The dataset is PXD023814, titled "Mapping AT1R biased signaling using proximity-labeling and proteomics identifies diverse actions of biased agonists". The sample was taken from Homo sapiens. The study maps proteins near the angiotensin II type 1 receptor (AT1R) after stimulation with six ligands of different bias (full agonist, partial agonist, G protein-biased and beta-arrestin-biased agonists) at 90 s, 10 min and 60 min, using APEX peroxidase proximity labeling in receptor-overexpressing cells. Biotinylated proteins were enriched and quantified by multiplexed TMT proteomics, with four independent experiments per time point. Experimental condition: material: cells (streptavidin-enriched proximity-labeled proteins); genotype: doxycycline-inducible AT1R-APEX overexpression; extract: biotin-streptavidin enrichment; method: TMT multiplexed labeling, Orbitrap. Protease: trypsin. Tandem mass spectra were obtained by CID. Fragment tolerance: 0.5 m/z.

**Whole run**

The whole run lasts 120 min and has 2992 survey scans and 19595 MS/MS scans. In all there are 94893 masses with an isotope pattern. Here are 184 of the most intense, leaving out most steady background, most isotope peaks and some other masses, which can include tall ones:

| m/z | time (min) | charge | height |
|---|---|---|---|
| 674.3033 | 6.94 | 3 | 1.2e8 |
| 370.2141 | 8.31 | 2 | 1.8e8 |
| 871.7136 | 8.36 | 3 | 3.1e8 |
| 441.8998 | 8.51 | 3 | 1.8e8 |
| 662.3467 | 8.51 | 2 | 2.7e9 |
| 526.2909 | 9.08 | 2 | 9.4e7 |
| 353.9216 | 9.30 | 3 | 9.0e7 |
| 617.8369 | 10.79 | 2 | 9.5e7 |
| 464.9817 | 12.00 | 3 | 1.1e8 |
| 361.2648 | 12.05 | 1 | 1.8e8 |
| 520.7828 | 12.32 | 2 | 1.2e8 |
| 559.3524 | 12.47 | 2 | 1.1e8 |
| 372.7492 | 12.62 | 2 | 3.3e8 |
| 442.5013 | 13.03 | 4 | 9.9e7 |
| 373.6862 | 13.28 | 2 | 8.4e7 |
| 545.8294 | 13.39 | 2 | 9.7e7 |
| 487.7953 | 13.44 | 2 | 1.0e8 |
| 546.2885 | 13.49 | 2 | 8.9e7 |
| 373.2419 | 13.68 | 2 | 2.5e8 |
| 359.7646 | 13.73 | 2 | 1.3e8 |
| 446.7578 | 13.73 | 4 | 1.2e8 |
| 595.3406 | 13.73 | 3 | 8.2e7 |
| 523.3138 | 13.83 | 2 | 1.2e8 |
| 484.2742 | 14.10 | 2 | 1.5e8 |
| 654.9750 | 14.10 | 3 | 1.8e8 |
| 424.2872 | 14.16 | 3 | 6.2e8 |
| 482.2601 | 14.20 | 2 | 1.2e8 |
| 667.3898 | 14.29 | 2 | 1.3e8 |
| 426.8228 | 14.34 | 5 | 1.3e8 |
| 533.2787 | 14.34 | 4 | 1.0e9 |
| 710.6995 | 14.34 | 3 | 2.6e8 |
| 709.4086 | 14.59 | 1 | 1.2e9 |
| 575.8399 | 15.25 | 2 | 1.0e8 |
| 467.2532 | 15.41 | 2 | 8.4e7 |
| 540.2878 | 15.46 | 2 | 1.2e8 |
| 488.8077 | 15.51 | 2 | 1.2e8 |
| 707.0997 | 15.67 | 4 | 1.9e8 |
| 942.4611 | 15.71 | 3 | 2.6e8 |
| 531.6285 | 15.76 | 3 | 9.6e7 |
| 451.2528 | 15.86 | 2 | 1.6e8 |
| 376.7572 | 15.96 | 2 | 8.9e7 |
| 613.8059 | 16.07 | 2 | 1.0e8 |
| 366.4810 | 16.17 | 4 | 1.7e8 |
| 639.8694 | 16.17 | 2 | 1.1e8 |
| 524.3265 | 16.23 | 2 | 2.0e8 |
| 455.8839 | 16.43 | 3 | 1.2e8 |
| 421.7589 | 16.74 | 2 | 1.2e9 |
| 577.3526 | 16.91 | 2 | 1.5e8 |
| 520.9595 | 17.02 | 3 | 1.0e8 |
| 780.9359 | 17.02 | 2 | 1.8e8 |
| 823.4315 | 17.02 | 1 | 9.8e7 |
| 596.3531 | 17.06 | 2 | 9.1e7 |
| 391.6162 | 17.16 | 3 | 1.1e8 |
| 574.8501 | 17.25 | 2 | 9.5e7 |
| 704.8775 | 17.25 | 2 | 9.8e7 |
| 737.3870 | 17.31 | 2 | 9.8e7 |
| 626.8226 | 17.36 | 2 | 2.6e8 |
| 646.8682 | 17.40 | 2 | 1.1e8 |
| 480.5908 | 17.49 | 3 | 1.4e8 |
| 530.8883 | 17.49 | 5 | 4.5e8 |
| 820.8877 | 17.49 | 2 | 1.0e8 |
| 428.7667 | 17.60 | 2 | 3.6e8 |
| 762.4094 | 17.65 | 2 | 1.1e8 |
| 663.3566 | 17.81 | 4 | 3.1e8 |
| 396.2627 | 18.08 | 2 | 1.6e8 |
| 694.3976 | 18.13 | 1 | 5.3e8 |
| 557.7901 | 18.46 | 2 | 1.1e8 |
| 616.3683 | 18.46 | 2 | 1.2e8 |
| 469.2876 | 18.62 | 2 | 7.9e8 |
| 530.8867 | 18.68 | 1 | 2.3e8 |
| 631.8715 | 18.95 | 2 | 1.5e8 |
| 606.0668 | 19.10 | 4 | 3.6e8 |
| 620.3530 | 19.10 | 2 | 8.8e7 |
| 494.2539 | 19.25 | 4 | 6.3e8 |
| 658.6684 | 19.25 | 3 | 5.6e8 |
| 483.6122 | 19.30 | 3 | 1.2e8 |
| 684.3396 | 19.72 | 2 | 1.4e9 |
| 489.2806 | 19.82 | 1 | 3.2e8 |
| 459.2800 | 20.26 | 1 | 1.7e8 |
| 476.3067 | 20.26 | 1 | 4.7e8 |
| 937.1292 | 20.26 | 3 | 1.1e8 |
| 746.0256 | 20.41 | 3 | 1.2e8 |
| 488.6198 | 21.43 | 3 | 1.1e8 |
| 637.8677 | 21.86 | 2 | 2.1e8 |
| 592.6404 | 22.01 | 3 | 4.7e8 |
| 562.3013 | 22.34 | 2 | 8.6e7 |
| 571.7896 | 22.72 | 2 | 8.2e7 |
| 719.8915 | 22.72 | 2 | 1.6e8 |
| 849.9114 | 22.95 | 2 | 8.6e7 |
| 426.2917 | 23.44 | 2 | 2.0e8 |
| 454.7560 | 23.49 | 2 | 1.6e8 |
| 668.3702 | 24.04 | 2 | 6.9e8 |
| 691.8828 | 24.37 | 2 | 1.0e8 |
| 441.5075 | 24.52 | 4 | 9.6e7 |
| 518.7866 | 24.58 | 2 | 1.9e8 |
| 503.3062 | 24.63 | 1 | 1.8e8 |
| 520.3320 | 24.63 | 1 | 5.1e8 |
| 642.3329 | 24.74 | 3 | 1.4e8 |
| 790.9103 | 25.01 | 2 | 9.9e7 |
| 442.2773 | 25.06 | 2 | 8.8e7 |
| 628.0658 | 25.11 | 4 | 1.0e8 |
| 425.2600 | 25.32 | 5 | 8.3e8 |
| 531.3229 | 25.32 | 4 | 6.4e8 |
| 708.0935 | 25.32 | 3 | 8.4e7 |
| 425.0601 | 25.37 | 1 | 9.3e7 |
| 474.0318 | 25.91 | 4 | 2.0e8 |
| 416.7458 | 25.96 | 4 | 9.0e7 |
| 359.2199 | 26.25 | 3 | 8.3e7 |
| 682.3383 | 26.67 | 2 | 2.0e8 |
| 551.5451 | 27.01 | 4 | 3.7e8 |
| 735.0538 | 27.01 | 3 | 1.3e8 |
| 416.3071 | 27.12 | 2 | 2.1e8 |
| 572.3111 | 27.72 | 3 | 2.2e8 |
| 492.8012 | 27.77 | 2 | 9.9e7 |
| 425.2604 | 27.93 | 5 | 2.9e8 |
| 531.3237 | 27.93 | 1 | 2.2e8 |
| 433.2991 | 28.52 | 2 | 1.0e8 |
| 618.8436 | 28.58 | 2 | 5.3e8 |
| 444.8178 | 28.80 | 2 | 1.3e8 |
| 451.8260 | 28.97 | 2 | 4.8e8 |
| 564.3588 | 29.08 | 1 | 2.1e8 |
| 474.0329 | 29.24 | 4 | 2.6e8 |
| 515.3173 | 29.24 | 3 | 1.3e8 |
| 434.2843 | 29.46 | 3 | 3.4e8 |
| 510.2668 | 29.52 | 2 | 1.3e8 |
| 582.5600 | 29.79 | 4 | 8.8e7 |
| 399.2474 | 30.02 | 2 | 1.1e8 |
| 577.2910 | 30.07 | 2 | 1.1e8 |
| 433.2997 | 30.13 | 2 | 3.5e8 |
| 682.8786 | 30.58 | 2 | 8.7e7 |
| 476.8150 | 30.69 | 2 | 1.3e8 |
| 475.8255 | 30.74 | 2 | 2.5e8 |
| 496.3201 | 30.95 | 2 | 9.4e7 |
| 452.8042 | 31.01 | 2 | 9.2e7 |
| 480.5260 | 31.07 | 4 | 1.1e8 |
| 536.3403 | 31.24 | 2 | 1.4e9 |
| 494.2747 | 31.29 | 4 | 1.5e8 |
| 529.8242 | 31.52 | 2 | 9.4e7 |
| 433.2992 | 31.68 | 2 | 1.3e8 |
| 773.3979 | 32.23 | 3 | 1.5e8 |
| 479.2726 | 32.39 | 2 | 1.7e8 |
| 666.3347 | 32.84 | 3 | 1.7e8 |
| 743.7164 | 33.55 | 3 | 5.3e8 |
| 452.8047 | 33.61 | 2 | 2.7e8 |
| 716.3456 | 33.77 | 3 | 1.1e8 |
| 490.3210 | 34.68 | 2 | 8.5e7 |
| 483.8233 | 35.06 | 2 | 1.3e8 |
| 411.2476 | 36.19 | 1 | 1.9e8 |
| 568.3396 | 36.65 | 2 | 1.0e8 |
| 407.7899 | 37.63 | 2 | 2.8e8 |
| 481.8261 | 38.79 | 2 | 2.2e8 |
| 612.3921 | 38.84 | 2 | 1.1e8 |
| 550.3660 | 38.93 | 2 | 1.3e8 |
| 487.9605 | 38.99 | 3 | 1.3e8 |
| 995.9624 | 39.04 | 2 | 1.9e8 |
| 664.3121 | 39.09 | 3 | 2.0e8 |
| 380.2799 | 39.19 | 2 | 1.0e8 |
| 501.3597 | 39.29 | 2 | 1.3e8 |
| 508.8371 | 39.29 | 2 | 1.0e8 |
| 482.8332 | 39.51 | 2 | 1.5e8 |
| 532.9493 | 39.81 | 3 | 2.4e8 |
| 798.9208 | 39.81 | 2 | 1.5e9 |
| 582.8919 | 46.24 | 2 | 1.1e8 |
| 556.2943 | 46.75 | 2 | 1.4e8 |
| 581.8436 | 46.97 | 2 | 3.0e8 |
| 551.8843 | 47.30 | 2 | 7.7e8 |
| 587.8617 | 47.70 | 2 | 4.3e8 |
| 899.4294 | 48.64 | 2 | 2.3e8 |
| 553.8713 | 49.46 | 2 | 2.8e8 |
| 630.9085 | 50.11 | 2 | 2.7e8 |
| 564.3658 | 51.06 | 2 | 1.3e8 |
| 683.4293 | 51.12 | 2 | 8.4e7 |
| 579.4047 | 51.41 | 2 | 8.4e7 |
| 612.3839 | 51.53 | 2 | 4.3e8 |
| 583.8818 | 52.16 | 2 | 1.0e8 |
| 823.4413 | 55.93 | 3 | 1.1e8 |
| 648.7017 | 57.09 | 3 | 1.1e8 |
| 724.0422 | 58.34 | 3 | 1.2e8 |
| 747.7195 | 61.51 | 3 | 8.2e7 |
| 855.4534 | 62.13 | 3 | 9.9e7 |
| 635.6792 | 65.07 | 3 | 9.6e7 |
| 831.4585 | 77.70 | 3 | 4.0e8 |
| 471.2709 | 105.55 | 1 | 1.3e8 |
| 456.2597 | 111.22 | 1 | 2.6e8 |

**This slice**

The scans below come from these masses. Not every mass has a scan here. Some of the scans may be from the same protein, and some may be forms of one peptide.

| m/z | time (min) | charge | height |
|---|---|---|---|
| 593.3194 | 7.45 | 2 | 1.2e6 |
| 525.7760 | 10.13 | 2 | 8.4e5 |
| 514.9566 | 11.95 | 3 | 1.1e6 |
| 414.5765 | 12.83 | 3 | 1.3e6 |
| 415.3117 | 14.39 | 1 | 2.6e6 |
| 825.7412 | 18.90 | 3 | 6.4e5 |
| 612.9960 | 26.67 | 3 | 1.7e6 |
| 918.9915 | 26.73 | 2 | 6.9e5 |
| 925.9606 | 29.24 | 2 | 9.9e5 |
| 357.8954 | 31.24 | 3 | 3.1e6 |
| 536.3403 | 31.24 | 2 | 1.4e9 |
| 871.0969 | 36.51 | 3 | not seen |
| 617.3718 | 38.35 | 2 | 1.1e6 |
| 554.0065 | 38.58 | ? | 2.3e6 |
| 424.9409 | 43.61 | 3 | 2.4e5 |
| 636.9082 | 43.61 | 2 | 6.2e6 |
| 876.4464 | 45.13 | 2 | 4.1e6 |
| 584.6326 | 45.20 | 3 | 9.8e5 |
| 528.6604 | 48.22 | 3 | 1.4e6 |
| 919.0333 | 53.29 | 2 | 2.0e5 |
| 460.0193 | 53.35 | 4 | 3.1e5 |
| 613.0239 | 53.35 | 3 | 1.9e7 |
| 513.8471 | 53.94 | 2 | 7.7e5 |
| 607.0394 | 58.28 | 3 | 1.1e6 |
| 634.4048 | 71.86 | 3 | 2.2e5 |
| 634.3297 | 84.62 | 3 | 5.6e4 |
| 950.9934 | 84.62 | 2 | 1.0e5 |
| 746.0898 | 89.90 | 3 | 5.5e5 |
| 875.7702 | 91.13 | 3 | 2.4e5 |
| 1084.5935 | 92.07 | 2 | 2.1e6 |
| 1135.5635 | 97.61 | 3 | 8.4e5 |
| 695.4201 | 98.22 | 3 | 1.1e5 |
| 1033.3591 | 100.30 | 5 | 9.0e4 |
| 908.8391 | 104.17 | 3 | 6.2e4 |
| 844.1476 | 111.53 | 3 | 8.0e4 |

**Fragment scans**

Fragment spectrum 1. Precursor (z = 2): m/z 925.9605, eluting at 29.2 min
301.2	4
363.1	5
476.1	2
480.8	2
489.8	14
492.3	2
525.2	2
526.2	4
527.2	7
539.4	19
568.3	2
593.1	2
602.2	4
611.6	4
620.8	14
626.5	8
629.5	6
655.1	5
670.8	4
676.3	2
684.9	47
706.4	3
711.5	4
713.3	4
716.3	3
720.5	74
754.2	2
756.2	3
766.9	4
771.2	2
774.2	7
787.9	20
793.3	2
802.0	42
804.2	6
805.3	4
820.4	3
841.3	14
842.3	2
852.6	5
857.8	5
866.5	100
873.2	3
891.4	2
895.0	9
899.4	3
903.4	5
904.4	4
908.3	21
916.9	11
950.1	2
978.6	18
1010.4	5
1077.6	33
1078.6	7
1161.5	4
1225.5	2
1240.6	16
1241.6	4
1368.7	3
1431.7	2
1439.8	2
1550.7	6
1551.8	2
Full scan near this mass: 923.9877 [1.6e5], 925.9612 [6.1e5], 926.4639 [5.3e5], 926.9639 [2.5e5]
Ions assigned: {"y6": 774.2, "y7 +V": 873.2, "y8 +H": 1010.4, "y10 +SQ": 1225.5, "y13 +PEV": 1550.7, "b1 +[TMT6plex]-A": 301.2, "b3 +PE": 527.2, "b4 +V": 626.5, "b5 +S": 713.3, "b6 +Q": 841.3, "b7 +H": 978.6, "b7++": 489.8, "b8 +V": 1077.6, "b8++": 539.4, "b9 +Y": 1240.6, "b9++": 620.8, "b10 +Q": 1368.7, "b10++": 684.9, "b11 +A": 1439.8, "b11++": 720.5, "b12++ +Y": 802.0, "b13++ +E": 866.5, "y5-H2O": 593.1, "parent-H2O++": 916.9, "b6 13C": 842.3, "b8 13C": 1078.6, "b9 13C": 1241.6, "y13 13C": 1551.8}
Ranked matches:
1. [TMT6plex]-APEVSQHVYQAYET (prob. 0.99)

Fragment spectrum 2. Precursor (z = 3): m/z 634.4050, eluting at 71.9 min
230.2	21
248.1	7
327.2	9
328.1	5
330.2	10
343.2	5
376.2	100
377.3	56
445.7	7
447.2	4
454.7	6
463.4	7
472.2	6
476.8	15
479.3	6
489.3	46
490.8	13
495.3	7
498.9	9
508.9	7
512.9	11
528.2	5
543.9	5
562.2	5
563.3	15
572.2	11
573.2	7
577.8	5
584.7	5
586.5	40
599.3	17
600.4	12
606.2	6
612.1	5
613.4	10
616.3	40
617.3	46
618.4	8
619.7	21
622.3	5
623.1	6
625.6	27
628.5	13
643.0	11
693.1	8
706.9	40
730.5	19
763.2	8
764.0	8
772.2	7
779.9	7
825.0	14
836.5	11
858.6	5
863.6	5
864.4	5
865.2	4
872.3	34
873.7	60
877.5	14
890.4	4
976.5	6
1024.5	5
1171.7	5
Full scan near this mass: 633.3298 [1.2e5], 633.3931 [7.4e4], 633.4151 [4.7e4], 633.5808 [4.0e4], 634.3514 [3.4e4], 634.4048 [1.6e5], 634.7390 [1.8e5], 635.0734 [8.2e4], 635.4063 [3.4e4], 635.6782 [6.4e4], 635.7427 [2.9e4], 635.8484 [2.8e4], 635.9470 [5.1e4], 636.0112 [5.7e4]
Ions assigned: {"y1 +K[TMT6plex]": 376.2, "y2 +L": 489.3, "y3 +Q": 617.3, "y4 +L": 730.5, "y5 +F": 877.5, "y6 +V": 976.5, "y11++": 779.9, "b1 +[TMT6plex]-I": 343.2, "b2 +E": 472.2, "b6++": 463.4, "b7 +V": 1024.5, "b7++": 512.9, "b8 +F": 1171.7, "b8++": 586.5, "b9++ +L": 643.0, "b10++ +Q": 706.9, "b11++ +L": 764.0, "y3-H2O": 599.3, "y3 13C": 618.4}
Ranked matches:
1. [TMT6plex]-IERPVTVFLQLK[TMT6plex] (prob. 0.99)

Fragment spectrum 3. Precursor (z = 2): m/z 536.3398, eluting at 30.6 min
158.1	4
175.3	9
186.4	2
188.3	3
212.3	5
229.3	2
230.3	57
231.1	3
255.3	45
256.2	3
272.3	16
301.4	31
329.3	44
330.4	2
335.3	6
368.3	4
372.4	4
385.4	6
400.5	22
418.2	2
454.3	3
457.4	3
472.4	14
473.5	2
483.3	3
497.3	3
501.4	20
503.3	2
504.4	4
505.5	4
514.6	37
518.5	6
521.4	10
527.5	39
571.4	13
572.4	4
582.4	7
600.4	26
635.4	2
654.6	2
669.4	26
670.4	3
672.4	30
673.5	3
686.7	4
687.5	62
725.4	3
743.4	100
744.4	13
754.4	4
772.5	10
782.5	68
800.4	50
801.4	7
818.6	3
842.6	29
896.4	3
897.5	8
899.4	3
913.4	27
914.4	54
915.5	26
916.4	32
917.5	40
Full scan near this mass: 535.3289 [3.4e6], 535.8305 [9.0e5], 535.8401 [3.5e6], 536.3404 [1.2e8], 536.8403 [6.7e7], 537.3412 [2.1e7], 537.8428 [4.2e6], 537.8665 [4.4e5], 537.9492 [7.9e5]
Ions assigned: {"y1 +R": 175.3, "y2 +P": 272.3, "y3 +L": 385.4, "y4 +S": 472.4, "y5 +V": 571.4, "y6 +T": 672.4, "y7 +A": 743.4, "b1 +[TMT6plex]-V": 329.3, "b2 +A": 400.5, "b3 +T": 501.4, "b4 +V": 600.4, "b5 +S": 687.5, "b6 +L": 800.4, "y1-NH3": 158.1, "y3-NH3": 368.3, "y4-H2O": 454.3, "y6-H2O": 654.6, "y7-H2O": 725.4, "b3-H2O": 483.3, "b4-H2O": 582.4, "b5-H2O": 669.4, "b6-H2O": 782.5, "a1": 301.4, "a6": 772.5, "parent-H2O++": 527.5, "b5-H2O 13C": 670.4, "y6 13C": 673.5, "y7 13C": 744.4, "b6 13C": 801.4}
Ranked matches:
1. [TMT6plex]-VATVSLPR (prob. 0.99)

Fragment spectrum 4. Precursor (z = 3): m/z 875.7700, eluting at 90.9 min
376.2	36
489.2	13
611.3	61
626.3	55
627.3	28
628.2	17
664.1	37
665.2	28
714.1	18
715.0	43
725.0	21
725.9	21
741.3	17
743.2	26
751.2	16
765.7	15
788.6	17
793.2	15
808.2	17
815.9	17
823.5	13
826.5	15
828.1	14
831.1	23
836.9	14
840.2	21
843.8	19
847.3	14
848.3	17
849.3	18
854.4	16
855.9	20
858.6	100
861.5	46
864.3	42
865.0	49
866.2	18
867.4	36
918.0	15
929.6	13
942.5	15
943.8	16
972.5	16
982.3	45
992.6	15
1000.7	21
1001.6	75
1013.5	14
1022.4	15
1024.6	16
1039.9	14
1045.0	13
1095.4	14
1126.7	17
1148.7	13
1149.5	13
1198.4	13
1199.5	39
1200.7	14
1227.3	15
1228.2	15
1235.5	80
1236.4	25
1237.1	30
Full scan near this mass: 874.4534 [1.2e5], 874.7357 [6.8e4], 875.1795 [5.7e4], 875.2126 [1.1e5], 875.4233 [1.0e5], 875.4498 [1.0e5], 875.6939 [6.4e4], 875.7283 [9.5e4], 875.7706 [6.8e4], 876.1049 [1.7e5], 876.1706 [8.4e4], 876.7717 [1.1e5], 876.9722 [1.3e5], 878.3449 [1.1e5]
Ions assigned: {"y1 +K[TMT6plex]": 376.2, "y3 +SY": 626.3, "y4 +D": 741.3, "y10++": 725.0, "b4": 664.1, "b5 +E": 793.2, "b6 +A": 864.3, "b14++": 867.4, "b16++ +E[Cation:Na]D": 1000.7, "b14-H2O++": 858.6, "y3 13C": 627.3}
Ranked matches:
1. [TMT6plex]-TAFDEAIAELDTLNEDSYK[TMT6plex] with a sodium ion in place of a proton (+21.982 Da); the site is not settled (prob. 0.40)

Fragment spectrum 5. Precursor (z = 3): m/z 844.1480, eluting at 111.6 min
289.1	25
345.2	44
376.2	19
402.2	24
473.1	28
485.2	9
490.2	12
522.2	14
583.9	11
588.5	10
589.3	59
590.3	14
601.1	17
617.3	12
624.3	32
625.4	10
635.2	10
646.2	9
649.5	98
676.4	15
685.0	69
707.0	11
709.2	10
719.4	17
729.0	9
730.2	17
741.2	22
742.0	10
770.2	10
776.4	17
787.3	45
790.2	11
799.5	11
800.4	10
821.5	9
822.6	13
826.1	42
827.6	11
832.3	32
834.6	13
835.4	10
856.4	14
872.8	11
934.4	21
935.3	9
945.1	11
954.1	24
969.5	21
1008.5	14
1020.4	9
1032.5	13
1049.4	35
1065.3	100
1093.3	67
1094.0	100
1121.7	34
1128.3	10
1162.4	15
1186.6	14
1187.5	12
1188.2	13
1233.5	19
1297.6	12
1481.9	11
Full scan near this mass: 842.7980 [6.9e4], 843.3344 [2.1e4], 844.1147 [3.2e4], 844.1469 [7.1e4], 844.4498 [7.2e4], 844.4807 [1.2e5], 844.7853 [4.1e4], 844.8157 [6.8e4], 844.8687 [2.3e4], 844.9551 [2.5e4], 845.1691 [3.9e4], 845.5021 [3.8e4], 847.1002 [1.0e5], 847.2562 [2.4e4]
Ions assigned: {"y2 +NR": 289.1, "y3 +L": 402.2, "y4 +A": 473.1, "y5 +Q": 601.1, "y6 +E": 730.2, "y7 +G": 787.3, "y8 +F": 934.4, "y9 +D": 1049.4, "y10 +I": 1162.4, "y11 +A": 1233.5, "y11++": 617.3, "b2 +[TMT6plex]-FL": 490.2, "b3 +V": 589.3, "b5 +PL": 799.5, "b6 +G": 856.4, "b7 +I": 969.5, "b10 +TNI": 1297.6, "b10++": 649.5, "b11++ +A": 685.0, "b12 +I": 1481.9, "b18++": 1065.3, "b19++ +L": 1121.7, "b3 13C": 590.3, "y8 13C": 935.3}
Ranked matches:
1. [TMT6plex]-FLVPLGITNIAIDFGEQALNR (prob. 0.99)

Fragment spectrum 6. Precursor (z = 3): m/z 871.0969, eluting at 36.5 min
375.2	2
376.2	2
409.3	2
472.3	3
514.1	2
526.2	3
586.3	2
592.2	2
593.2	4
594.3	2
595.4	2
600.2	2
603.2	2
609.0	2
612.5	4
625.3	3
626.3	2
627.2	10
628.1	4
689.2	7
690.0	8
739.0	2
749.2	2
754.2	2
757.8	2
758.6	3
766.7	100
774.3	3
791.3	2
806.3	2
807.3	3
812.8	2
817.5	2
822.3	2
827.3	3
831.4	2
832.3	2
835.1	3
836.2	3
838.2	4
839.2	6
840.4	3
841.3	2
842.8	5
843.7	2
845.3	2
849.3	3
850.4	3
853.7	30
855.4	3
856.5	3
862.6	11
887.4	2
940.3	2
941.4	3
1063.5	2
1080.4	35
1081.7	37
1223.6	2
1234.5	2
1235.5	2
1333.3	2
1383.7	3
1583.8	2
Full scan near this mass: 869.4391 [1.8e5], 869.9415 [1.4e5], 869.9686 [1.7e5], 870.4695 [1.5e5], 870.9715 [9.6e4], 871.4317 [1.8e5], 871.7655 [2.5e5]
Ions assigned: {"y3 +AER": 375.2, "y5 +HL": 625.3, "y6 +E": 754.2, "y8 +GE": 940.3, "y12++": 689.2, "y14++ +PG": 766.7, "b4": 526.2, "b5 +T": 627.2, "b10": 1080.4, "b12 +PG": 1234.5, "b16-H2O++": 827.3, "b5 13C": 628.1, "b12 13C": 1235.5}
Ranked matches:
1. [TMT6plex]-GPAATPGSPDPGPGPWGEEHLAER (prob. 0.90)

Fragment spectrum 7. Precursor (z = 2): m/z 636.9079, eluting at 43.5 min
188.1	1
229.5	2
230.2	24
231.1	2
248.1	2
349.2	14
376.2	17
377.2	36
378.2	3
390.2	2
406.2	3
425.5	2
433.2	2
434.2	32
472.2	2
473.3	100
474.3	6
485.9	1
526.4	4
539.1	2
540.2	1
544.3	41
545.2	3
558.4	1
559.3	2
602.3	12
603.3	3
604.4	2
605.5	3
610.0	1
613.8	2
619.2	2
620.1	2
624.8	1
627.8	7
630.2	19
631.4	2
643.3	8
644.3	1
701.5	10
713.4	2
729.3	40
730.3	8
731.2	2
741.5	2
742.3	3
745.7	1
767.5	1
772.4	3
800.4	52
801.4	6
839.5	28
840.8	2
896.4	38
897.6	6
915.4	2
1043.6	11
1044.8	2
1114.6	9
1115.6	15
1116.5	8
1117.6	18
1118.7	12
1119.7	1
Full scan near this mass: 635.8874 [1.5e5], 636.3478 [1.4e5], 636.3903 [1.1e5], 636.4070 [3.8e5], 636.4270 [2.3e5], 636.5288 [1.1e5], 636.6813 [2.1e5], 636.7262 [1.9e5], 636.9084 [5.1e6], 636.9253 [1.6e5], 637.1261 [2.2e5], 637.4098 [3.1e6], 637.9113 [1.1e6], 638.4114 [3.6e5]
Ions assigned: {"y1 +K[TMT6plex]": 376.2, "y2 +P": 473.3, "y3 +A": 544.3, "y4 +V": 643.3, "y5 +V": 742.3, "y6 +P": 839.5, "y7 +G": 896.4, "b1 +[TMT6plex]-F": 377.2, "b2 +G": 434.2, "b4 +PV": 630.2, "b5 +V": 729.3, "b6 +A": 800.4, "y3-H2O": 526.4, "a1": 349.2, "a2": 406.2, "a4": 602.3, "a5": 701.5, "a6": 772.4, "parent-H2O++": 627.8, "b1 13C": 378.2, "y2 13C": 474.3, "y3 13C": 545.2, "b4 13C": 631.4, "y4 13C": 644.3, "b5 13C": 730.3, "b6 13C": 801.4}
Ranked matches:
1. [TMT6plex]-FGPVVAPK[TMT6plex] (prob. 0.99)

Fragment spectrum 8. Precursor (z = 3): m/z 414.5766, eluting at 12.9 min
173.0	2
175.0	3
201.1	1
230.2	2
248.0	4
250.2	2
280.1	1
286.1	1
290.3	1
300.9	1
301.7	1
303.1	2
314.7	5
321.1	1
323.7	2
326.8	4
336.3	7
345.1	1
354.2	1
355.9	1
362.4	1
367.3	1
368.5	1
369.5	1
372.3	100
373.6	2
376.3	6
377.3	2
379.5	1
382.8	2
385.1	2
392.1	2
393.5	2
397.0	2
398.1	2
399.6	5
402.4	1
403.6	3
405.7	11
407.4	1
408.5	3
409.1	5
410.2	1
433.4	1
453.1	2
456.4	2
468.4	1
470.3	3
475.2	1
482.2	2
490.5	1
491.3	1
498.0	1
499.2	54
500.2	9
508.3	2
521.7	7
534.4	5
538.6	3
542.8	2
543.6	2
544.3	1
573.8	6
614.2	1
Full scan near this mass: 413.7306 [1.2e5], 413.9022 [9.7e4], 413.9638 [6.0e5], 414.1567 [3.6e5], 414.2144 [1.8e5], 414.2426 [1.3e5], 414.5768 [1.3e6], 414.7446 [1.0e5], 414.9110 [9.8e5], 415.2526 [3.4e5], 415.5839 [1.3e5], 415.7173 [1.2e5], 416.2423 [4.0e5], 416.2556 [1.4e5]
Ions assigned: {"y1 +R": 175.0, "b6++": 470.3, "b7++ +Q": 534.4, "y6++ or b4++": 372.3, "y4 or b2": 499.2}
Ranked matches:
1. [TMT6plex]-RLEDPVQR (prob. 0.95)

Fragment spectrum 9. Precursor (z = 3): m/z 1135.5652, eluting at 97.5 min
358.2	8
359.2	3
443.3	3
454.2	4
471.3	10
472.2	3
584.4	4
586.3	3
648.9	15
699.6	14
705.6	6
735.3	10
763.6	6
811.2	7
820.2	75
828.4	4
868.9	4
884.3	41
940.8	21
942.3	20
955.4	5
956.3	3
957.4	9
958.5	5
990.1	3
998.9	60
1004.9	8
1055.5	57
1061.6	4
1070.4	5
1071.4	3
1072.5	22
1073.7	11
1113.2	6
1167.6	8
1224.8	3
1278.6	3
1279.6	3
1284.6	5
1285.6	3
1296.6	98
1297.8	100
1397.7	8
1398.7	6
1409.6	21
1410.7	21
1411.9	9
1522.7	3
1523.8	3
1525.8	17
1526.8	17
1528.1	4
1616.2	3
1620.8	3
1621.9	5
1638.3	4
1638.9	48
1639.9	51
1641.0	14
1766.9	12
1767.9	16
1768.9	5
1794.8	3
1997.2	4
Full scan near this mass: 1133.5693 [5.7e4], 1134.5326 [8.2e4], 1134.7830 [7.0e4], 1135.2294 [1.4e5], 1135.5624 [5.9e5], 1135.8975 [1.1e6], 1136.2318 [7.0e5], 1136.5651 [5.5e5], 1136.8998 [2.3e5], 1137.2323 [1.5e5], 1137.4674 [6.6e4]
Ions assigned: {"y6": 735.3, "y8 +GY": 955.4, "y9 +D": 1070.4, "y11 +PE": 1296.6, "y11++": 648.9, "y12 +L": 1409.6, "y12++": 705.6, "y13 +L": 1522.7, "y15 +PF": 1766.9, "y15++": 884.3, "y16++ +L": 940.8, "y17++ +Q": 1004.9, "y21++": 1224.8, "y24++ +LEE": 1410.7, "b3 +[TMT6plex]-EVQ": 586.3, "b5 +LE": 828.4, "b6 +E": 957.4, "b7 +D": 1072.5, "b9 +PD": 1284.6, "b10 +L": 1397.7, "b11 +Q": 1525.8, "b12 +L": 1638.9, "b12++": 820.2, "b14++ +PF": 942.3, "b15++ +L": 998.9, "y4-NH3": 471.3, "y11-H2O": 1278.6, "b12-H2O": 1620.8, "b12-NH3": 1621.9, "b4 or b10++": 699.6, "b16++ or b7-NH3": 1055.5, "y4-NH3 13C": 472.2, "y8 13C": 956.3, "b6 13C": 958.5, "y9 13C": 1071.4, "b7 13C": 1073.7, "b9 13C": 1285.6, "b10 13C": 1398.7, "b11 13C": 1526.8, "b12 13C": 1639.9, "y15 13C": 1767.9}
Ranked matches:
1. [TMT6plex]-EVQLEEDPDLQLPFLLPEDGYSC[Carbamidomethyl]DVVR (prob. 0.99)

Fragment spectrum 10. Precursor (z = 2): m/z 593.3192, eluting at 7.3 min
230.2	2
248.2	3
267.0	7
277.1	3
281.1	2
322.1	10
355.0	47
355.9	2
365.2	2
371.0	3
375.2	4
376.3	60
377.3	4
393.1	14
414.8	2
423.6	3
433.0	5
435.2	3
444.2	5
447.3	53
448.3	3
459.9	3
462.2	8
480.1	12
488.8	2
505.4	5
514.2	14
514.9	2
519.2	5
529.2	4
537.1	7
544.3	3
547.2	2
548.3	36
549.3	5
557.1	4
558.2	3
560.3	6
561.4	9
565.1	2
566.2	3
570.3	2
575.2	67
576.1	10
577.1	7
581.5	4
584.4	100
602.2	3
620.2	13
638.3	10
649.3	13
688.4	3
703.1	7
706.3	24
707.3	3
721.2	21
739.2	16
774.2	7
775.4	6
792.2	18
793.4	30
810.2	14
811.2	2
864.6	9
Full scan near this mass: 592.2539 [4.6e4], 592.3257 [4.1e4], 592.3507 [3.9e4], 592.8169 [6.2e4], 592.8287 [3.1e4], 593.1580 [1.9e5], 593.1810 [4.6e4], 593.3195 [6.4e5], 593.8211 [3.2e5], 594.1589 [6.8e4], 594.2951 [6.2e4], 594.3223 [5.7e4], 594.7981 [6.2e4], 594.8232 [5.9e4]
Ions assigned: {"y1 +K[TMT6plex]": 376.3, "y2 +A": 447.3, "y3 +T": 548.3, "y4 +T": 649.3, "y5 +G": 706.3, "y6 +S": 793.4, "y7 +A": 864.6, "y8++ +Y": 514.2, "b3 +SAY": 322.1, "b4 +A": 393.1, "b5 +S": 480.1, "b6 +G": 537.1, "b7 +T": 638.3, "b8 +T": 739.2, "b9 +A": 810.2, "y5-H2O": 688.4, "b4-H2O": 375.2, "b5-H2O": 462.2, "b6-H2O": 519.2, "b7-H2O": 620.2, "b8-H2O": 721.2, "b9-H2O": 792.2, "a4": 365.2, "parent-H2O++": 584.4, "y1 13C": 377.3, "y2 13C": 448.3, "y3 13C": 549.3, "y5 13C": 707.3, "b9 13C": 811.2}
Ranked matches:
1. SAYASGTTAK[TMT6plex] (prob. 0.99)

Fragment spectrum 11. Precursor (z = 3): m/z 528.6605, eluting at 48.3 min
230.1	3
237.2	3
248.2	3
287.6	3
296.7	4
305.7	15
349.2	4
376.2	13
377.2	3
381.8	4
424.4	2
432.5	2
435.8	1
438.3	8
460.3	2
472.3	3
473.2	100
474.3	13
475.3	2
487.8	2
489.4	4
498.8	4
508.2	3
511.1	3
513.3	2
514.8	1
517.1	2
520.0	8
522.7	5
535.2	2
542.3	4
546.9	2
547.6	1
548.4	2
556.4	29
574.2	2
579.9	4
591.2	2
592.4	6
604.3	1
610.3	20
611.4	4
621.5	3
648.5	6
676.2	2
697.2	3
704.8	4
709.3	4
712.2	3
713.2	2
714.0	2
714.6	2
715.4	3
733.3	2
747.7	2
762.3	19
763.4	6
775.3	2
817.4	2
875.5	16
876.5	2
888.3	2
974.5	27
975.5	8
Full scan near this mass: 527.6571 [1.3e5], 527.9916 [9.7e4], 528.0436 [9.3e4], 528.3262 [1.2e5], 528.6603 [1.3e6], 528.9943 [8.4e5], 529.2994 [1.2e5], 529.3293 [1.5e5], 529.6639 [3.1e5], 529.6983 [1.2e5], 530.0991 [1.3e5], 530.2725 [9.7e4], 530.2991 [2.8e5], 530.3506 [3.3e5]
Ions assigned: {"y1 +K[TMT6plex]": 376.2, "y2 +P": 473.2, "y3 +H": 610.3, "y3++": 305.7, "y4 +V": 709.3, "b3 +[TMT6plex]-FGT": 535.2, "b4 +I": 648.5, "b5 +N": 762.3, "b5++": 381.8, "b6 +I": 875.5, "b6++": 438.3, "b7 +V": 974.5, "b8++ +H": 556.4, "a1": 349.2, "y2 13C": 474.3, "y3 13C": 611.4, "b5 13C": 763.4, "b6 13C": 876.5, "b7 13C": 975.5}
Ranked matches:
1. [TMT6plex]-FGTINIVHPK[TMT6plex] (prob. 0.99)

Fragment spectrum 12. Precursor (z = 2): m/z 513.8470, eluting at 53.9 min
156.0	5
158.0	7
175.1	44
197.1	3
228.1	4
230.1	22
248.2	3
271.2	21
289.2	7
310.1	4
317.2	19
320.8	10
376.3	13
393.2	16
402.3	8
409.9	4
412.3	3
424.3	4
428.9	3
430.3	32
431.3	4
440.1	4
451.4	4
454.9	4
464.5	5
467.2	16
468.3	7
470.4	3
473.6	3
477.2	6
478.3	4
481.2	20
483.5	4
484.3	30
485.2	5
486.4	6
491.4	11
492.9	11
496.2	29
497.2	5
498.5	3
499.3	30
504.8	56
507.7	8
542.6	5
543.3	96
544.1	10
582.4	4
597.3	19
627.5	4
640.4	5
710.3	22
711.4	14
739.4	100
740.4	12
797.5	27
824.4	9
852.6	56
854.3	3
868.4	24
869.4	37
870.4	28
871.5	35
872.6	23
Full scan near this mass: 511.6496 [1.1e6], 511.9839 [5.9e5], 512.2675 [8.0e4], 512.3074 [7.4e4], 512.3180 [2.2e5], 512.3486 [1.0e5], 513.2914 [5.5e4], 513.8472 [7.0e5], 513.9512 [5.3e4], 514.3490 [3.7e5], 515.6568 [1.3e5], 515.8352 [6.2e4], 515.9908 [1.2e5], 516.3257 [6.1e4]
Ions assigned: {"y1 +R": 175.1, "y4 +PVL": 484.3, "y5 +L": 597.3, "y6 +I": 710.3, "b1 +[TMT6plex]-S": 317.2, "b2 +I": 430.3, "b3 +L": 543.3, "b4 +P": 640.4, "b5 +V": 739.4, "b6 +L": 852.6, "y1-NH3": 158.0, "y2-NH3": 271.2, "b2-H2O": 412.3, "a1": 289.2, "a2": 402.3, "parent-H2O++": 504.8, "b2 13C": 431.3, "y4 13C": 485.2, "b3 13C": 544.1, "b5 13C": 740.4}
Ranked matches:
1. [TMT6plex]-SILPVLR (prob. 0.50)
2. [TMT6plex]-SLLPVLR (prob. 0.50)

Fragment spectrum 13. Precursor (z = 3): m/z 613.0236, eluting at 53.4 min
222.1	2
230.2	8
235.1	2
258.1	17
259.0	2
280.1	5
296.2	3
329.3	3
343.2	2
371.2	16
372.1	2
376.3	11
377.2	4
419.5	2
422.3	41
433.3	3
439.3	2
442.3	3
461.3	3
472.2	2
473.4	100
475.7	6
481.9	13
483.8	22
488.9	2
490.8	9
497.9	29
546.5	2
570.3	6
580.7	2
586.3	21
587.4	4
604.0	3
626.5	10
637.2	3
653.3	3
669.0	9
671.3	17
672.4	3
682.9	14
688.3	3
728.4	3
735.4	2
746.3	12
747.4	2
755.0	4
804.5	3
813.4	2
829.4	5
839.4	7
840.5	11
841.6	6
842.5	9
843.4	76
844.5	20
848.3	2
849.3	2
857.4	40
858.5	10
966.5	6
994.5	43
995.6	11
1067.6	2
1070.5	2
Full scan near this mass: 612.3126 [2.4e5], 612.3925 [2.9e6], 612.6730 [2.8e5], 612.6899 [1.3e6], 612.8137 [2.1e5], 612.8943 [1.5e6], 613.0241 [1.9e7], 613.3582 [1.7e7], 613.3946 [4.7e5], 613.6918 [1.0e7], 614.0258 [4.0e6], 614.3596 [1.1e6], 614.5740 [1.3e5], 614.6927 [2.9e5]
Ions assigned: {"y1 +K[TMT6plex]": 376.3, "y2 +P": 473.4, "y3 +L": 586.3, "y4 +C[Carbamidomethyl]": 746.3, "y5 +P": 843.4, "y5++": 422.3, "y6++ +H": 490.8, "y10++": 755.0, "b1 +[TMT6plex]-V": 329.3, "b2 +I": 442.3, "b3 +Q": 570.3, "b4 +T": 671.3, "b5 +W": 857.4, "b6 +H": 994.5, "b6++": 497.9, "b8++ +PC[Carbamidomethyl]": 626.5, "b9++ +L": 682.9, "y4-H2O": 728.4, "b4-H2O": 653.3, "y1 13C": 377.2, "y3 13C": 587.4, "b4 13C": 672.4, "y4 13C": 747.4, "y5 13C": 844.5, "b5 13C": 858.5, "b6 13C": 995.6}
Ranked matches:
1. [TMT6plex]-VIQTWHPC[Carbamidomethyl]LPK[TMT6plex] (prob. 0.99)

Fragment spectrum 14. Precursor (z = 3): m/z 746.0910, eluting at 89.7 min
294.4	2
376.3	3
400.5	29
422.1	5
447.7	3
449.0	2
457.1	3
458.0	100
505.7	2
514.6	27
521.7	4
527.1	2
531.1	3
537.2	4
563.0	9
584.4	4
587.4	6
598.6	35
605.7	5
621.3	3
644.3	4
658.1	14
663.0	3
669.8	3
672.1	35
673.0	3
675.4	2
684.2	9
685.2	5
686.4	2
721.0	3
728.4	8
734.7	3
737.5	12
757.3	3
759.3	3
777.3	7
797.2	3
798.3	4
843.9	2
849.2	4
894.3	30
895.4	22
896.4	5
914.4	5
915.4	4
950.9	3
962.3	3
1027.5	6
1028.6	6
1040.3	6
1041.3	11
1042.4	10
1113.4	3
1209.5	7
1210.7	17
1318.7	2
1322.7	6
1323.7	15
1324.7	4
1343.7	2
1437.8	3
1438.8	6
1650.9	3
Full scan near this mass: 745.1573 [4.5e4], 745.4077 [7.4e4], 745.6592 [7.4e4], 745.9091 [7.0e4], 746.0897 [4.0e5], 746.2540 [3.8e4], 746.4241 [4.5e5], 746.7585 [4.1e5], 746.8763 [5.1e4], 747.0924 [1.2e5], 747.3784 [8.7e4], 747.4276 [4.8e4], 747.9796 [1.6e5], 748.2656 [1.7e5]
Ions assigned: {"y5": 537.2, "y6 +F": 684.2, "y7 +L": 797.2, "y8 +P": 894.3, "y8++": 447.7, "y9 +F": 1041.3, "y11 +PA": 1209.5, "y12 +L": 1322.7, "y13 +D": 1437.8, "b1 +[TMT6plex]-K[TMT6plex]": 587.4, "b3++ +PD": 400.5, "b4 +D": 914.4, "b4++": 458.0, "b5 +L": 1027.5, "b5++": 514.6, "b6++ +P": 563.0, "b7++ +A": 598.6, "b8++ +F": 672.1, "y6 13C": 685.2}
Ranked matches:
1. [TMT6plex]-K[TMT6plex]PDDLPAFPLFSAFGR (prob. 0.99)

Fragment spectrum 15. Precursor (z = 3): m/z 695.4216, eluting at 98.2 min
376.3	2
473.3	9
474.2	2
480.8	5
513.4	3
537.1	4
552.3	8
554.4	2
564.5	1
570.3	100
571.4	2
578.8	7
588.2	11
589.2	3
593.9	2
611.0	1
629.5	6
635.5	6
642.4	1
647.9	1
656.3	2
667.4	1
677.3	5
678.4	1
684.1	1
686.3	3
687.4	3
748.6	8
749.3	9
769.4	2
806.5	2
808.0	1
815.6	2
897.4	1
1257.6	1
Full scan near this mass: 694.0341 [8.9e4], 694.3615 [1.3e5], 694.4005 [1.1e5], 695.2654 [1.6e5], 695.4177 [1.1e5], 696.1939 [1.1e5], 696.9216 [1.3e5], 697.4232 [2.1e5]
Ions assigned: {"y2 +PK[TMT6plex]": 473.3, "y3 +D": 588.2, "y4 +V": 687.4, "y5 +Q": 815.6, "b7++": 513.4, "b8++ +M": 578.8, "b9++ +L": 635.5, "b11++ +QV": 749.3, "b8-H2O++ or y3-H2O": 570.3, "y2 13C": 474.2, "y3 13C": 589.2}
Ranked matches:
1. [TMT6plex]-SILLLQQMLQVDPK[TMT6plex] (prob. 0.99)

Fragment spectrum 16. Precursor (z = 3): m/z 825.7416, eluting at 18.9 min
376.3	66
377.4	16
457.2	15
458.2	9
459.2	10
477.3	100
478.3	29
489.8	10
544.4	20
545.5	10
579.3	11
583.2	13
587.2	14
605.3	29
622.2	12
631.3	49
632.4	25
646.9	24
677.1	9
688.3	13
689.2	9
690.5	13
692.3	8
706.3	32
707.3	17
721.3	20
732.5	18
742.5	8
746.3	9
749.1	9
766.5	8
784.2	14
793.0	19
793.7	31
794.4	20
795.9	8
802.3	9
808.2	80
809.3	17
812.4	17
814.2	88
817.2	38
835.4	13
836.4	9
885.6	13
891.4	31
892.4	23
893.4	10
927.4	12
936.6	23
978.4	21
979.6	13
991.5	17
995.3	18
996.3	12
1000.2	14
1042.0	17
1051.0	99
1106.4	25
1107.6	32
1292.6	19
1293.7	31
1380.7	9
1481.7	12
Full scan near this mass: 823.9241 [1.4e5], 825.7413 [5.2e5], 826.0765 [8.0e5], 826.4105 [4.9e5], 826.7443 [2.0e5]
Ions assigned: {"y1 +K[TMT6plex]": 376.3, "y2 +T": 477.3, "y3 +Q": 605.3, "y4 +T": 706.3, "y5 +E": 835.4, "y6 +C[Carbamidomethyl]": 995.3, "y12++": 793.0, "b2 +[TMT6plex]-QV": 457.2, "b3 +S": 544.4, "b4 +S": 631.3, "b6 +PY": 891.4, "b8 +SQ": 1106.4, "b10 +GE": 1292.6, "b10++": 646.9, "b11++ +S": 690.5, "b14++ +TC[Carbamidomethyl]E": 885.6, "b16++ +TQ": 1000.2, "y2-H2O": 459.2, "y4-H2O": 688.3, "b7 or y6-NH3": 978.4, "y1 13C": 377.4, "y2 13C": 478.3, "b4 13C": 632.4, "y4 13C": 707.3, "y5 13C": 836.4, "y6 13C": 996.3}
Ranked matches:
1. [TMT6plex]-QVSSPYSQGESTC[Carbamidomethyl]ETQTK[TMT6plex] (prob. 0.99)

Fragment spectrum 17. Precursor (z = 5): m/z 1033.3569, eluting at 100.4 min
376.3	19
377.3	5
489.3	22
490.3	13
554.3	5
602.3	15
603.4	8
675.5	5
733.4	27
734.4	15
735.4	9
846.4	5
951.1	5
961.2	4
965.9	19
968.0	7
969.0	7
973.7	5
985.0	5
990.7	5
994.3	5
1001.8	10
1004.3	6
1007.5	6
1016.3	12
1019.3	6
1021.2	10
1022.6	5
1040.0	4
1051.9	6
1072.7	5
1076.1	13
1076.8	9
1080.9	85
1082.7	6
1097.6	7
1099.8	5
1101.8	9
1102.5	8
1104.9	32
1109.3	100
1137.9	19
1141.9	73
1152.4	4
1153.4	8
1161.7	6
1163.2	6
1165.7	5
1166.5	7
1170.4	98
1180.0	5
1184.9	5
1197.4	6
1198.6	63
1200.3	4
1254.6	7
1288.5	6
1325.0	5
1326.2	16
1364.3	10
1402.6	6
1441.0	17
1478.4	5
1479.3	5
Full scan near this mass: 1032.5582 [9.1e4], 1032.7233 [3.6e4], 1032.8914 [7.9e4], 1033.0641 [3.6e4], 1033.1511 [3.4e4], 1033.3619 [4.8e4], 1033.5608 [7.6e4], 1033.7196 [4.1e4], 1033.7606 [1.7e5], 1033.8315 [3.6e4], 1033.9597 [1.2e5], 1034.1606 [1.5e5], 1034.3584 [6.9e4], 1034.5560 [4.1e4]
Ions assigned: {"y1 +K[TMT6plex]": 376.3, "y2 +I": 489.3, "y3 +L": 602.3, "y4 +M": 733.4, "y5 +I": 846.4, "y19++": 1200.3, "b8++": 554.3, "b10++ +LE": 675.5, "b17++": 1076.8, "b20++ +AAK[TMT6plex]": 1326.2, "y1 13C": 377.3, "y3 13C": 603.4, "y4 13C": 734.4}
Ranked matches:
1. [TMT6plex]-LGEHNIDVLEGNEQFINAAK[TMT6plex]IITHPNFNGNTLDNDIMLIK[TMT6plex] (prob. 0.90)

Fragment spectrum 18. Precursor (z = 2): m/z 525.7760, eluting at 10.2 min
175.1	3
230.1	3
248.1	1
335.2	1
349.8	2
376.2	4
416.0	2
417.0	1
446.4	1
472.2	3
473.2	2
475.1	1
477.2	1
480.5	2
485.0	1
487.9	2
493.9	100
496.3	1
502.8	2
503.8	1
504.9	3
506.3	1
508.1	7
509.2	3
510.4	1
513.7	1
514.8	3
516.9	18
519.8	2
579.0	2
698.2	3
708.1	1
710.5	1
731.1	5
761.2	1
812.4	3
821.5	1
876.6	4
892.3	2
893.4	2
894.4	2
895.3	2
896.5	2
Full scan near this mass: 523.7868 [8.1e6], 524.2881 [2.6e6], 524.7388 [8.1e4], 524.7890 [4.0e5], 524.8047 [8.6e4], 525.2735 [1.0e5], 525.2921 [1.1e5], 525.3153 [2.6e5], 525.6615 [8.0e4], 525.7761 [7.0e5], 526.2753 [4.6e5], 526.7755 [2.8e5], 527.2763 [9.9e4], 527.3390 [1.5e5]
Ions assigned: {"y1 +R": 175.1, "y4 +AM[Oxidation]D": 508.1, "b2 +[TMT6plex]-IE": 472.2, "b6": 876.6, "parent-H2O++": 516.9, "y4 13C": 509.2}
Ranked matches:
1. [TMT6plex]-IEAAM[Oxidation]DR (prob. 0.90)

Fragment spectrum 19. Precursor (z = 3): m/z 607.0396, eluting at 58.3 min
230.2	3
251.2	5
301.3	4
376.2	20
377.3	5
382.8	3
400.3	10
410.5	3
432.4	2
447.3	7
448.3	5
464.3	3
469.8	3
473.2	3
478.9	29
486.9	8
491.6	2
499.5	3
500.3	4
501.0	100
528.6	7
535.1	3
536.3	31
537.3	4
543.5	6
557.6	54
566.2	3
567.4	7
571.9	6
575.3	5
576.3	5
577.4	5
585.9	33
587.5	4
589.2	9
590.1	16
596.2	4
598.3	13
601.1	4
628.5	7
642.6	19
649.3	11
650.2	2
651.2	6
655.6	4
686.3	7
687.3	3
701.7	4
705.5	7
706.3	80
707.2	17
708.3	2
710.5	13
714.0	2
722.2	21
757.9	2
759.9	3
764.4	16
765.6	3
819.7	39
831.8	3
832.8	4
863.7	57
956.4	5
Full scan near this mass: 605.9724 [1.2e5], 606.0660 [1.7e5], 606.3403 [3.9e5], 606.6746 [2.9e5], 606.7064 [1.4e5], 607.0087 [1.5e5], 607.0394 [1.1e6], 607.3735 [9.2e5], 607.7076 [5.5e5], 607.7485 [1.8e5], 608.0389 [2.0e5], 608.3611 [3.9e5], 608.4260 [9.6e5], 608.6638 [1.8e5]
Ions assigned: {"y1 +K[TMT6plex]": 376.2, "y2 +C[Carbamidomethyl]": 536.3, "y3 +I": 649.3, "y4 +G": 706.3, "y5 +L": 819.7, "y6 +H": 956.4, "y6++": 478.9, "y11++": 710.5, "y12++ +V": 759.9, "b1 +[TMT6plex]-A": 301.3, "b2 +V": 400.3, "b6": 764.4, "b7 +V": 863.7, "b8++ +H": 501.0, "b9++ +L": 557.6, "b10++ +G": 585.9, "b11++ +I": 642.6, "b12++ +C[Carbamidomethyl]": 722.2, "y1 13C": 377.3, "y2 13C": 537.3, "y3 13C": 650.2, "y4 13C": 707.2}
Ranked matches:
1. [TMT6plex]-AVPPGLVHLGIC[Carbamidomethyl]K[TMT6plex] (prob. 0.99)

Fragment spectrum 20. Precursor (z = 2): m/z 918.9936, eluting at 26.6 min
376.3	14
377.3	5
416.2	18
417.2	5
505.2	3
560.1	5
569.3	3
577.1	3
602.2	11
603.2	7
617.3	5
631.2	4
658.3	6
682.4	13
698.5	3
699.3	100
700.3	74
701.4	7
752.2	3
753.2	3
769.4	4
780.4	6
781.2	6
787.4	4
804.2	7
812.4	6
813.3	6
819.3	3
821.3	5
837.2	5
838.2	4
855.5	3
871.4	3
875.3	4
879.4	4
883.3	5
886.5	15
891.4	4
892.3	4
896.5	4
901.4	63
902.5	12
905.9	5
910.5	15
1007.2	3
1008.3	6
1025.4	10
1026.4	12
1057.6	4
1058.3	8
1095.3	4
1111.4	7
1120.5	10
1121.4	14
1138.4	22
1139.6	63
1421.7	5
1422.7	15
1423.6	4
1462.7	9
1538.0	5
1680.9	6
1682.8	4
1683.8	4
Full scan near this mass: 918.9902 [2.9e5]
Ions assigned: {"y1 +K[TMT6plex]": 376.3, "y2 +E": 505.2, "y3 +P": 602.2, "y4 +P": 699.3, "y5 +L": 812.4, "y8 +GST": 1057.6, "y12": 1421.7, "b2 +[TMT6plex]-AD": 416.2, "b4 +GS": 560.1, "b5 +G": 617.3, "b6 +Y": 780.4, "b7 +G": 837.2, "b9 +ST": 1025.4, "b10 +L": 1138.4, "y4-NH3": 682.4, "b7-H2O": 819.3, "b10-H2O": 1120.5, "a6": 752.2, "y1 13C": 377.3, "b2 13C": 417.2}
Ranked matches:
1. [TMT6plex]-ADGSGYGSTLPPEK[TMT6plex] (prob. 0.99)

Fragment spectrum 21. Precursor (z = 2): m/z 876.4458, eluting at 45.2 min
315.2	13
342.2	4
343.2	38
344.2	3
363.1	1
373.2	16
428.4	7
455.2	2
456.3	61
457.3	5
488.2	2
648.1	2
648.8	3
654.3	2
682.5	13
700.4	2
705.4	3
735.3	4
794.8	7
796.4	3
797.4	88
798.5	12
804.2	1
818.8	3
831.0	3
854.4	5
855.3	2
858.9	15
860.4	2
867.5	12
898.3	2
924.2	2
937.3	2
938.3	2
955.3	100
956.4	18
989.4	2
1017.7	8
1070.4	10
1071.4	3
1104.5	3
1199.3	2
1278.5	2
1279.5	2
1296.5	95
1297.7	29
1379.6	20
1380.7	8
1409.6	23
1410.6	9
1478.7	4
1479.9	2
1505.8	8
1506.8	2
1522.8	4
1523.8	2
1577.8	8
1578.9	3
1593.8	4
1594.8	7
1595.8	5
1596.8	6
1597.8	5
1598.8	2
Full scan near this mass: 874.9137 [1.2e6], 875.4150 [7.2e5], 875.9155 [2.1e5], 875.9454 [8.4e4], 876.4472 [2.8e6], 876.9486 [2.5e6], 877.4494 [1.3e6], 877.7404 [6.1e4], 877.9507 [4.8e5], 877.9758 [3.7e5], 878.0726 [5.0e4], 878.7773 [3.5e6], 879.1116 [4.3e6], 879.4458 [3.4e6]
Against scan 9, the neutral mass is about 1652.80 Da lighter. Shared peaks include that scan's y6, y8, y9, y11, y11++, y12 and y12++.
Ions assigned: {"y3 +VVR": 373.2, "y4 +D": 488.2, "y6 +SC[Carbamidomethyl]": 735.3, "y7 +Y": 898.3, "y8 +G": 955.3, "y9 +D": 1070.4, "y11 +PE": 1296.5, "y11++": 648.8, "y12 +L": 1409.6, "y12++": 705.4, "b1 +[TMT6plex]-L": 343.2, "b2 +L": 456.3, "b4 +PE": 682.5, "b5 +D": 797.4, "b6 +G": 854.4, "b7 +Y": 1017.7, "b8 +S": 1104.5, "b10 +C[Carbamidomethyl]D": 1379.6, "b11 +V": 1478.7, "b12 +V": 1577.8, "y11-H2O": 1278.5, "a1": 315.2, "a2": 428.4, "parent-H2O++": 867.5, "b2 13C": 457.3, "b5 13C": 798.5, "b6 13C": 855.3, "y8 13C": 956.4, "y9 13C": 1071.4, "y11 13C": 1297.7, "b10 13C": 1380.7, "y12 13C": 1410.6, "b12 13C": 1578.9}
Ranked matches:
1. [TMT6plex]-LLPEDGYSC[Carbamidomethyl]DVVR (prob. 0.99)

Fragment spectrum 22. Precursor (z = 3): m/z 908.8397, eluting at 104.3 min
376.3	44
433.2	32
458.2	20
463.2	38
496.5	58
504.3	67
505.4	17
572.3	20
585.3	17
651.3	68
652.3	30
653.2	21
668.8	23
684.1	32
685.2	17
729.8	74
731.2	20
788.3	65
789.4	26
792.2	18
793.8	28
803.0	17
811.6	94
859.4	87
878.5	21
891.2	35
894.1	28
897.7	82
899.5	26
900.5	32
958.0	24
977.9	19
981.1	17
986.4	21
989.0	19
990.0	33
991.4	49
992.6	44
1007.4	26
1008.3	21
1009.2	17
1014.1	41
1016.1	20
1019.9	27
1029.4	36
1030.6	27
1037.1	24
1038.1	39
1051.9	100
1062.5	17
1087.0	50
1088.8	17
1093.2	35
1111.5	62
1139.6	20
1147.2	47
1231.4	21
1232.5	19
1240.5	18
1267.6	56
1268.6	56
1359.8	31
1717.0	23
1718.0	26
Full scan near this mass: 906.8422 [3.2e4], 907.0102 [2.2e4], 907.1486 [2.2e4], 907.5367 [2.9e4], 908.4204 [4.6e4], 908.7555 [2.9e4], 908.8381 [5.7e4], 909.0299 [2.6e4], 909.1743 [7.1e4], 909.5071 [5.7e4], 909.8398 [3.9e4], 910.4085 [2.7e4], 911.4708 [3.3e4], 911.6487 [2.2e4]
Ions assigned: {"y1 +K[TMT6plex]": 376.3, "y2 +G": 433.2, "y3 +A": 504.3, "y4 +F": 651.3, "y5 +H": 788.3, "y7 +IQ": 1029.4, "y11++": 729.8, "y12++ +E": 793.8, "y13++ +M": 859.4, "y15++ +PV": 958.0, "y18++ +LGT": 1093.2, "b5": 811.6, "b7 +PV": 1007.4, "b9 +ME": 1267.6, "b12++ +PAF": 792.2, "b17++": 1111.5, "y6-NH3": 899.5, "y3 13C": 505.4, "y4 13C": 652.3, "y5 13C": 789.4, "y7 13C": 1030.6, "b9 13C": 1268.6}
Ranked matches:
1. [TMT6plex]-YFLGTPVMEPAFIIQHFAGK[TMT6plex] (prob. 0.99)

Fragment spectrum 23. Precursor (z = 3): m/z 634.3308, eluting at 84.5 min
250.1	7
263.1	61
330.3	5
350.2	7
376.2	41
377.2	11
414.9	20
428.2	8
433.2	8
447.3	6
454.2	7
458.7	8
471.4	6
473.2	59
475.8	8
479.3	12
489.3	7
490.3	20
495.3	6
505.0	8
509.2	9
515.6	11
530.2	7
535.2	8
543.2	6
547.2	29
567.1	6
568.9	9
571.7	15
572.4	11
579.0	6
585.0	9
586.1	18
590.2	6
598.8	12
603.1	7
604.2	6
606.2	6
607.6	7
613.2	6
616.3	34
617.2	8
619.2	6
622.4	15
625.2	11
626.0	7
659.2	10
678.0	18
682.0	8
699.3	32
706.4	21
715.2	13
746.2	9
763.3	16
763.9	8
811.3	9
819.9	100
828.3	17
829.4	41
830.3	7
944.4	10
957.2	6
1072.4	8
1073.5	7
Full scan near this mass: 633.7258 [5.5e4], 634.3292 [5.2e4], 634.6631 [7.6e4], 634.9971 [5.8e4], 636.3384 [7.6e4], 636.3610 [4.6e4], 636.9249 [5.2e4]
Relative to scan 9, the neutral mass is about 1503.70 Da lighter. Shared peaks include that scan's b3, b5, b7 and b12++. Shifted by that mass: scan 9's y15 to 263.1 (y2 here).
Ions assigned: {"y2 +PF": 263.1, "y3 +L": 376.2, "y7": 829.4, "y8 +D": 944.4, "b3 +[TMT6plex]-EVQ": 586.1, "b5 +LE": 828.3, "b7 +ED": 1072.4, "b11++": 763.3, "b12++ +L": 819.9, "b4 or b10++": 699.3, "y3 13C": 377.2, "y7 13C": 830.3}
Ranked matches:
1. [TMT6plex]-EVQLEEDPDLQLPF (prob. 0.99)

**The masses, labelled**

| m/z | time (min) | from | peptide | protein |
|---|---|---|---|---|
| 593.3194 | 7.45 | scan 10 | SAYASGTTAK[TMT6plex] | AFDN |
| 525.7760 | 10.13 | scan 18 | [TMT6plex]-IEAAM[Oxidation]DR | AFDN |
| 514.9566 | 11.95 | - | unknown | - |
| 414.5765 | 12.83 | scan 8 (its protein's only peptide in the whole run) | [TMT6plex]-RLEDPVQR | KIAA1217 (rests on one peptide) |
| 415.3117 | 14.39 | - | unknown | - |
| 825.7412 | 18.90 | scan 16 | [TMT6plex]-QVSSPYSQGESTC[Carbamidomethyl]ETQTK[TMT6plex] | JCAD |
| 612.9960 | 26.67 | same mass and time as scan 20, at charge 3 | [TMT6plex]-ADGSGYGSTLPPEK[TMT6plex] | AFDN |
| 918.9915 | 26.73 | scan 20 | [TMT6plex]-ADGSGYGSTLPPEK[TMT6plex] | AFDN |
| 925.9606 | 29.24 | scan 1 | [TMT6plex]-APEVSQHVYQAYET | AP1B1 |
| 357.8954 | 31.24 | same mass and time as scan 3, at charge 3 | [TMT6plex]-VATVSLPR | Trypsin (P00761) of Sus scrofa, a contaminant |
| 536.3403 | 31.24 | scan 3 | [TMT6plex]-VATVSLPR | Trypsin (P00761) of Sus scrofa, a contaminant |
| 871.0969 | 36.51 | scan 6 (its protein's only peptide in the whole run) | [TMT6plex]-GPAATPGSPDPGPGPWGEEHLAER | OTUD1 (rests on one peptide) |
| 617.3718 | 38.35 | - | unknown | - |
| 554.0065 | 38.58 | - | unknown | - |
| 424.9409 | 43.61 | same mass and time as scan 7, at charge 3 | [TMT6plex]-FGPVVAPK[TMT6plex] | ZYX |
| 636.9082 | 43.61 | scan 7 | [TMT6plex]-FGPVVAPK[TMT6plex] | ZYX |
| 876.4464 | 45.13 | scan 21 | [TMT6plex]-LLPEDGYSC[Carbamidomethyl]DVVR | AFDN |
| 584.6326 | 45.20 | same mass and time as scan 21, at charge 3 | [TMT6plex]-LLPEDGYSC[Carbamidomethyl]DVVR | AFDN |
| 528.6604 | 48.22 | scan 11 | [TMT6plex]-FGTINIVHPK[TMT6plex] | PSAT1 |
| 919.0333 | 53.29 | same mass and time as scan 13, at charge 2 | [TMT6plex]-VIQTWHPC[Carbamidomethyl]LPK[TMT6plex] | PLSCR1 |
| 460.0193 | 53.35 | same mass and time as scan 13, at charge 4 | [TMT6plex]-VIQTWHPC[Carbamidomethyl]LPK[TMT6plex] | PLSCR1 |
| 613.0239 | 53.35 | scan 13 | [TMT6plex]-VIQTWHPC[Carbamidomethyl]LPK[TMT6plex] | PLSCR1 |
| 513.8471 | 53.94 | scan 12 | [TMT6plex]-SILPVLR (I or L uncertain) | GCN1 (or a close relative) |
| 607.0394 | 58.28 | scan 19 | [TMT6plex]-AVPPGLVHLGIC[Carbamidomethyl]K[TMT6plex] | PATJ |
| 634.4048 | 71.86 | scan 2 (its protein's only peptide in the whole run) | [TMT6plex]-IERPVTVFLQLK[TMT6plex] | NFKB2 (rests on one peptide) |
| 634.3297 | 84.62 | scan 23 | [TMT6plex]-EVQLEEDPDLQLPF | AFDN |
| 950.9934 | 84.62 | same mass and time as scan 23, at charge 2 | [TMT6plex]-EVQLEEDPDLQLPF | AFDN |
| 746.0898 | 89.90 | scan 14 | [TMT6plex]-K[TMT6plex]PDDLPAFPLFSAFGR | SLC44A2 |
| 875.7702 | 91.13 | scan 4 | [TMT6plex]-TAFDEAIAELDTLNEDSYK[TMT6plex], carrying a sodium ion in place of a proton (+21.982 Da) at an undetermined site (only a guess) | YWHAQ, if the peptide is right |
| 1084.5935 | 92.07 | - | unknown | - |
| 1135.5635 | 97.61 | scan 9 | [TMT6plex]-EVQLEEDPDLQLPFLLPEDGYSC[Carbamidomethyl]DVVR | AFDN |
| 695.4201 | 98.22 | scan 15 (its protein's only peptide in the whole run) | [TMT6plex]-SILLLQQMLQVDPK[TMT6plex] | MELK (rests on one peptide) |
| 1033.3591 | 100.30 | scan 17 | [TMT6plex]-LGEHNIDVLEGNEQFINAAK[TMT6plex]IITHPNFNGNTLDNDIMLIK[TMT6plex] | Trypsin (P00761) of Sus scrofa, a contaminant |
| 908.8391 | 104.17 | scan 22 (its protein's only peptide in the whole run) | [TMT6plex]-YFLGTPVMEPAFIIQHFAGK[TMT6plex] | MYO9B (rests on one peptide) |
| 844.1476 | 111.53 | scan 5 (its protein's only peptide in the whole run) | [TMT6plex]-FLVPLGITNIAIDFGEQALNR | ANKH (rests on one peptide) |

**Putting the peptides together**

- Scans 3 and 17: 2 peptides of Trypsin (P00761, Sus scrofa), a common contaminant. These scans cover residues 58-97 and 108-115 of its 231 residues.
- Scans 9, 10, 18, 20, 21 and 23: 6 peptides of Afadin (AFDN, P55196). These scans cover residues 370-383, 920-946, 1187-1196 and 1292-1298 of its 1824 residues.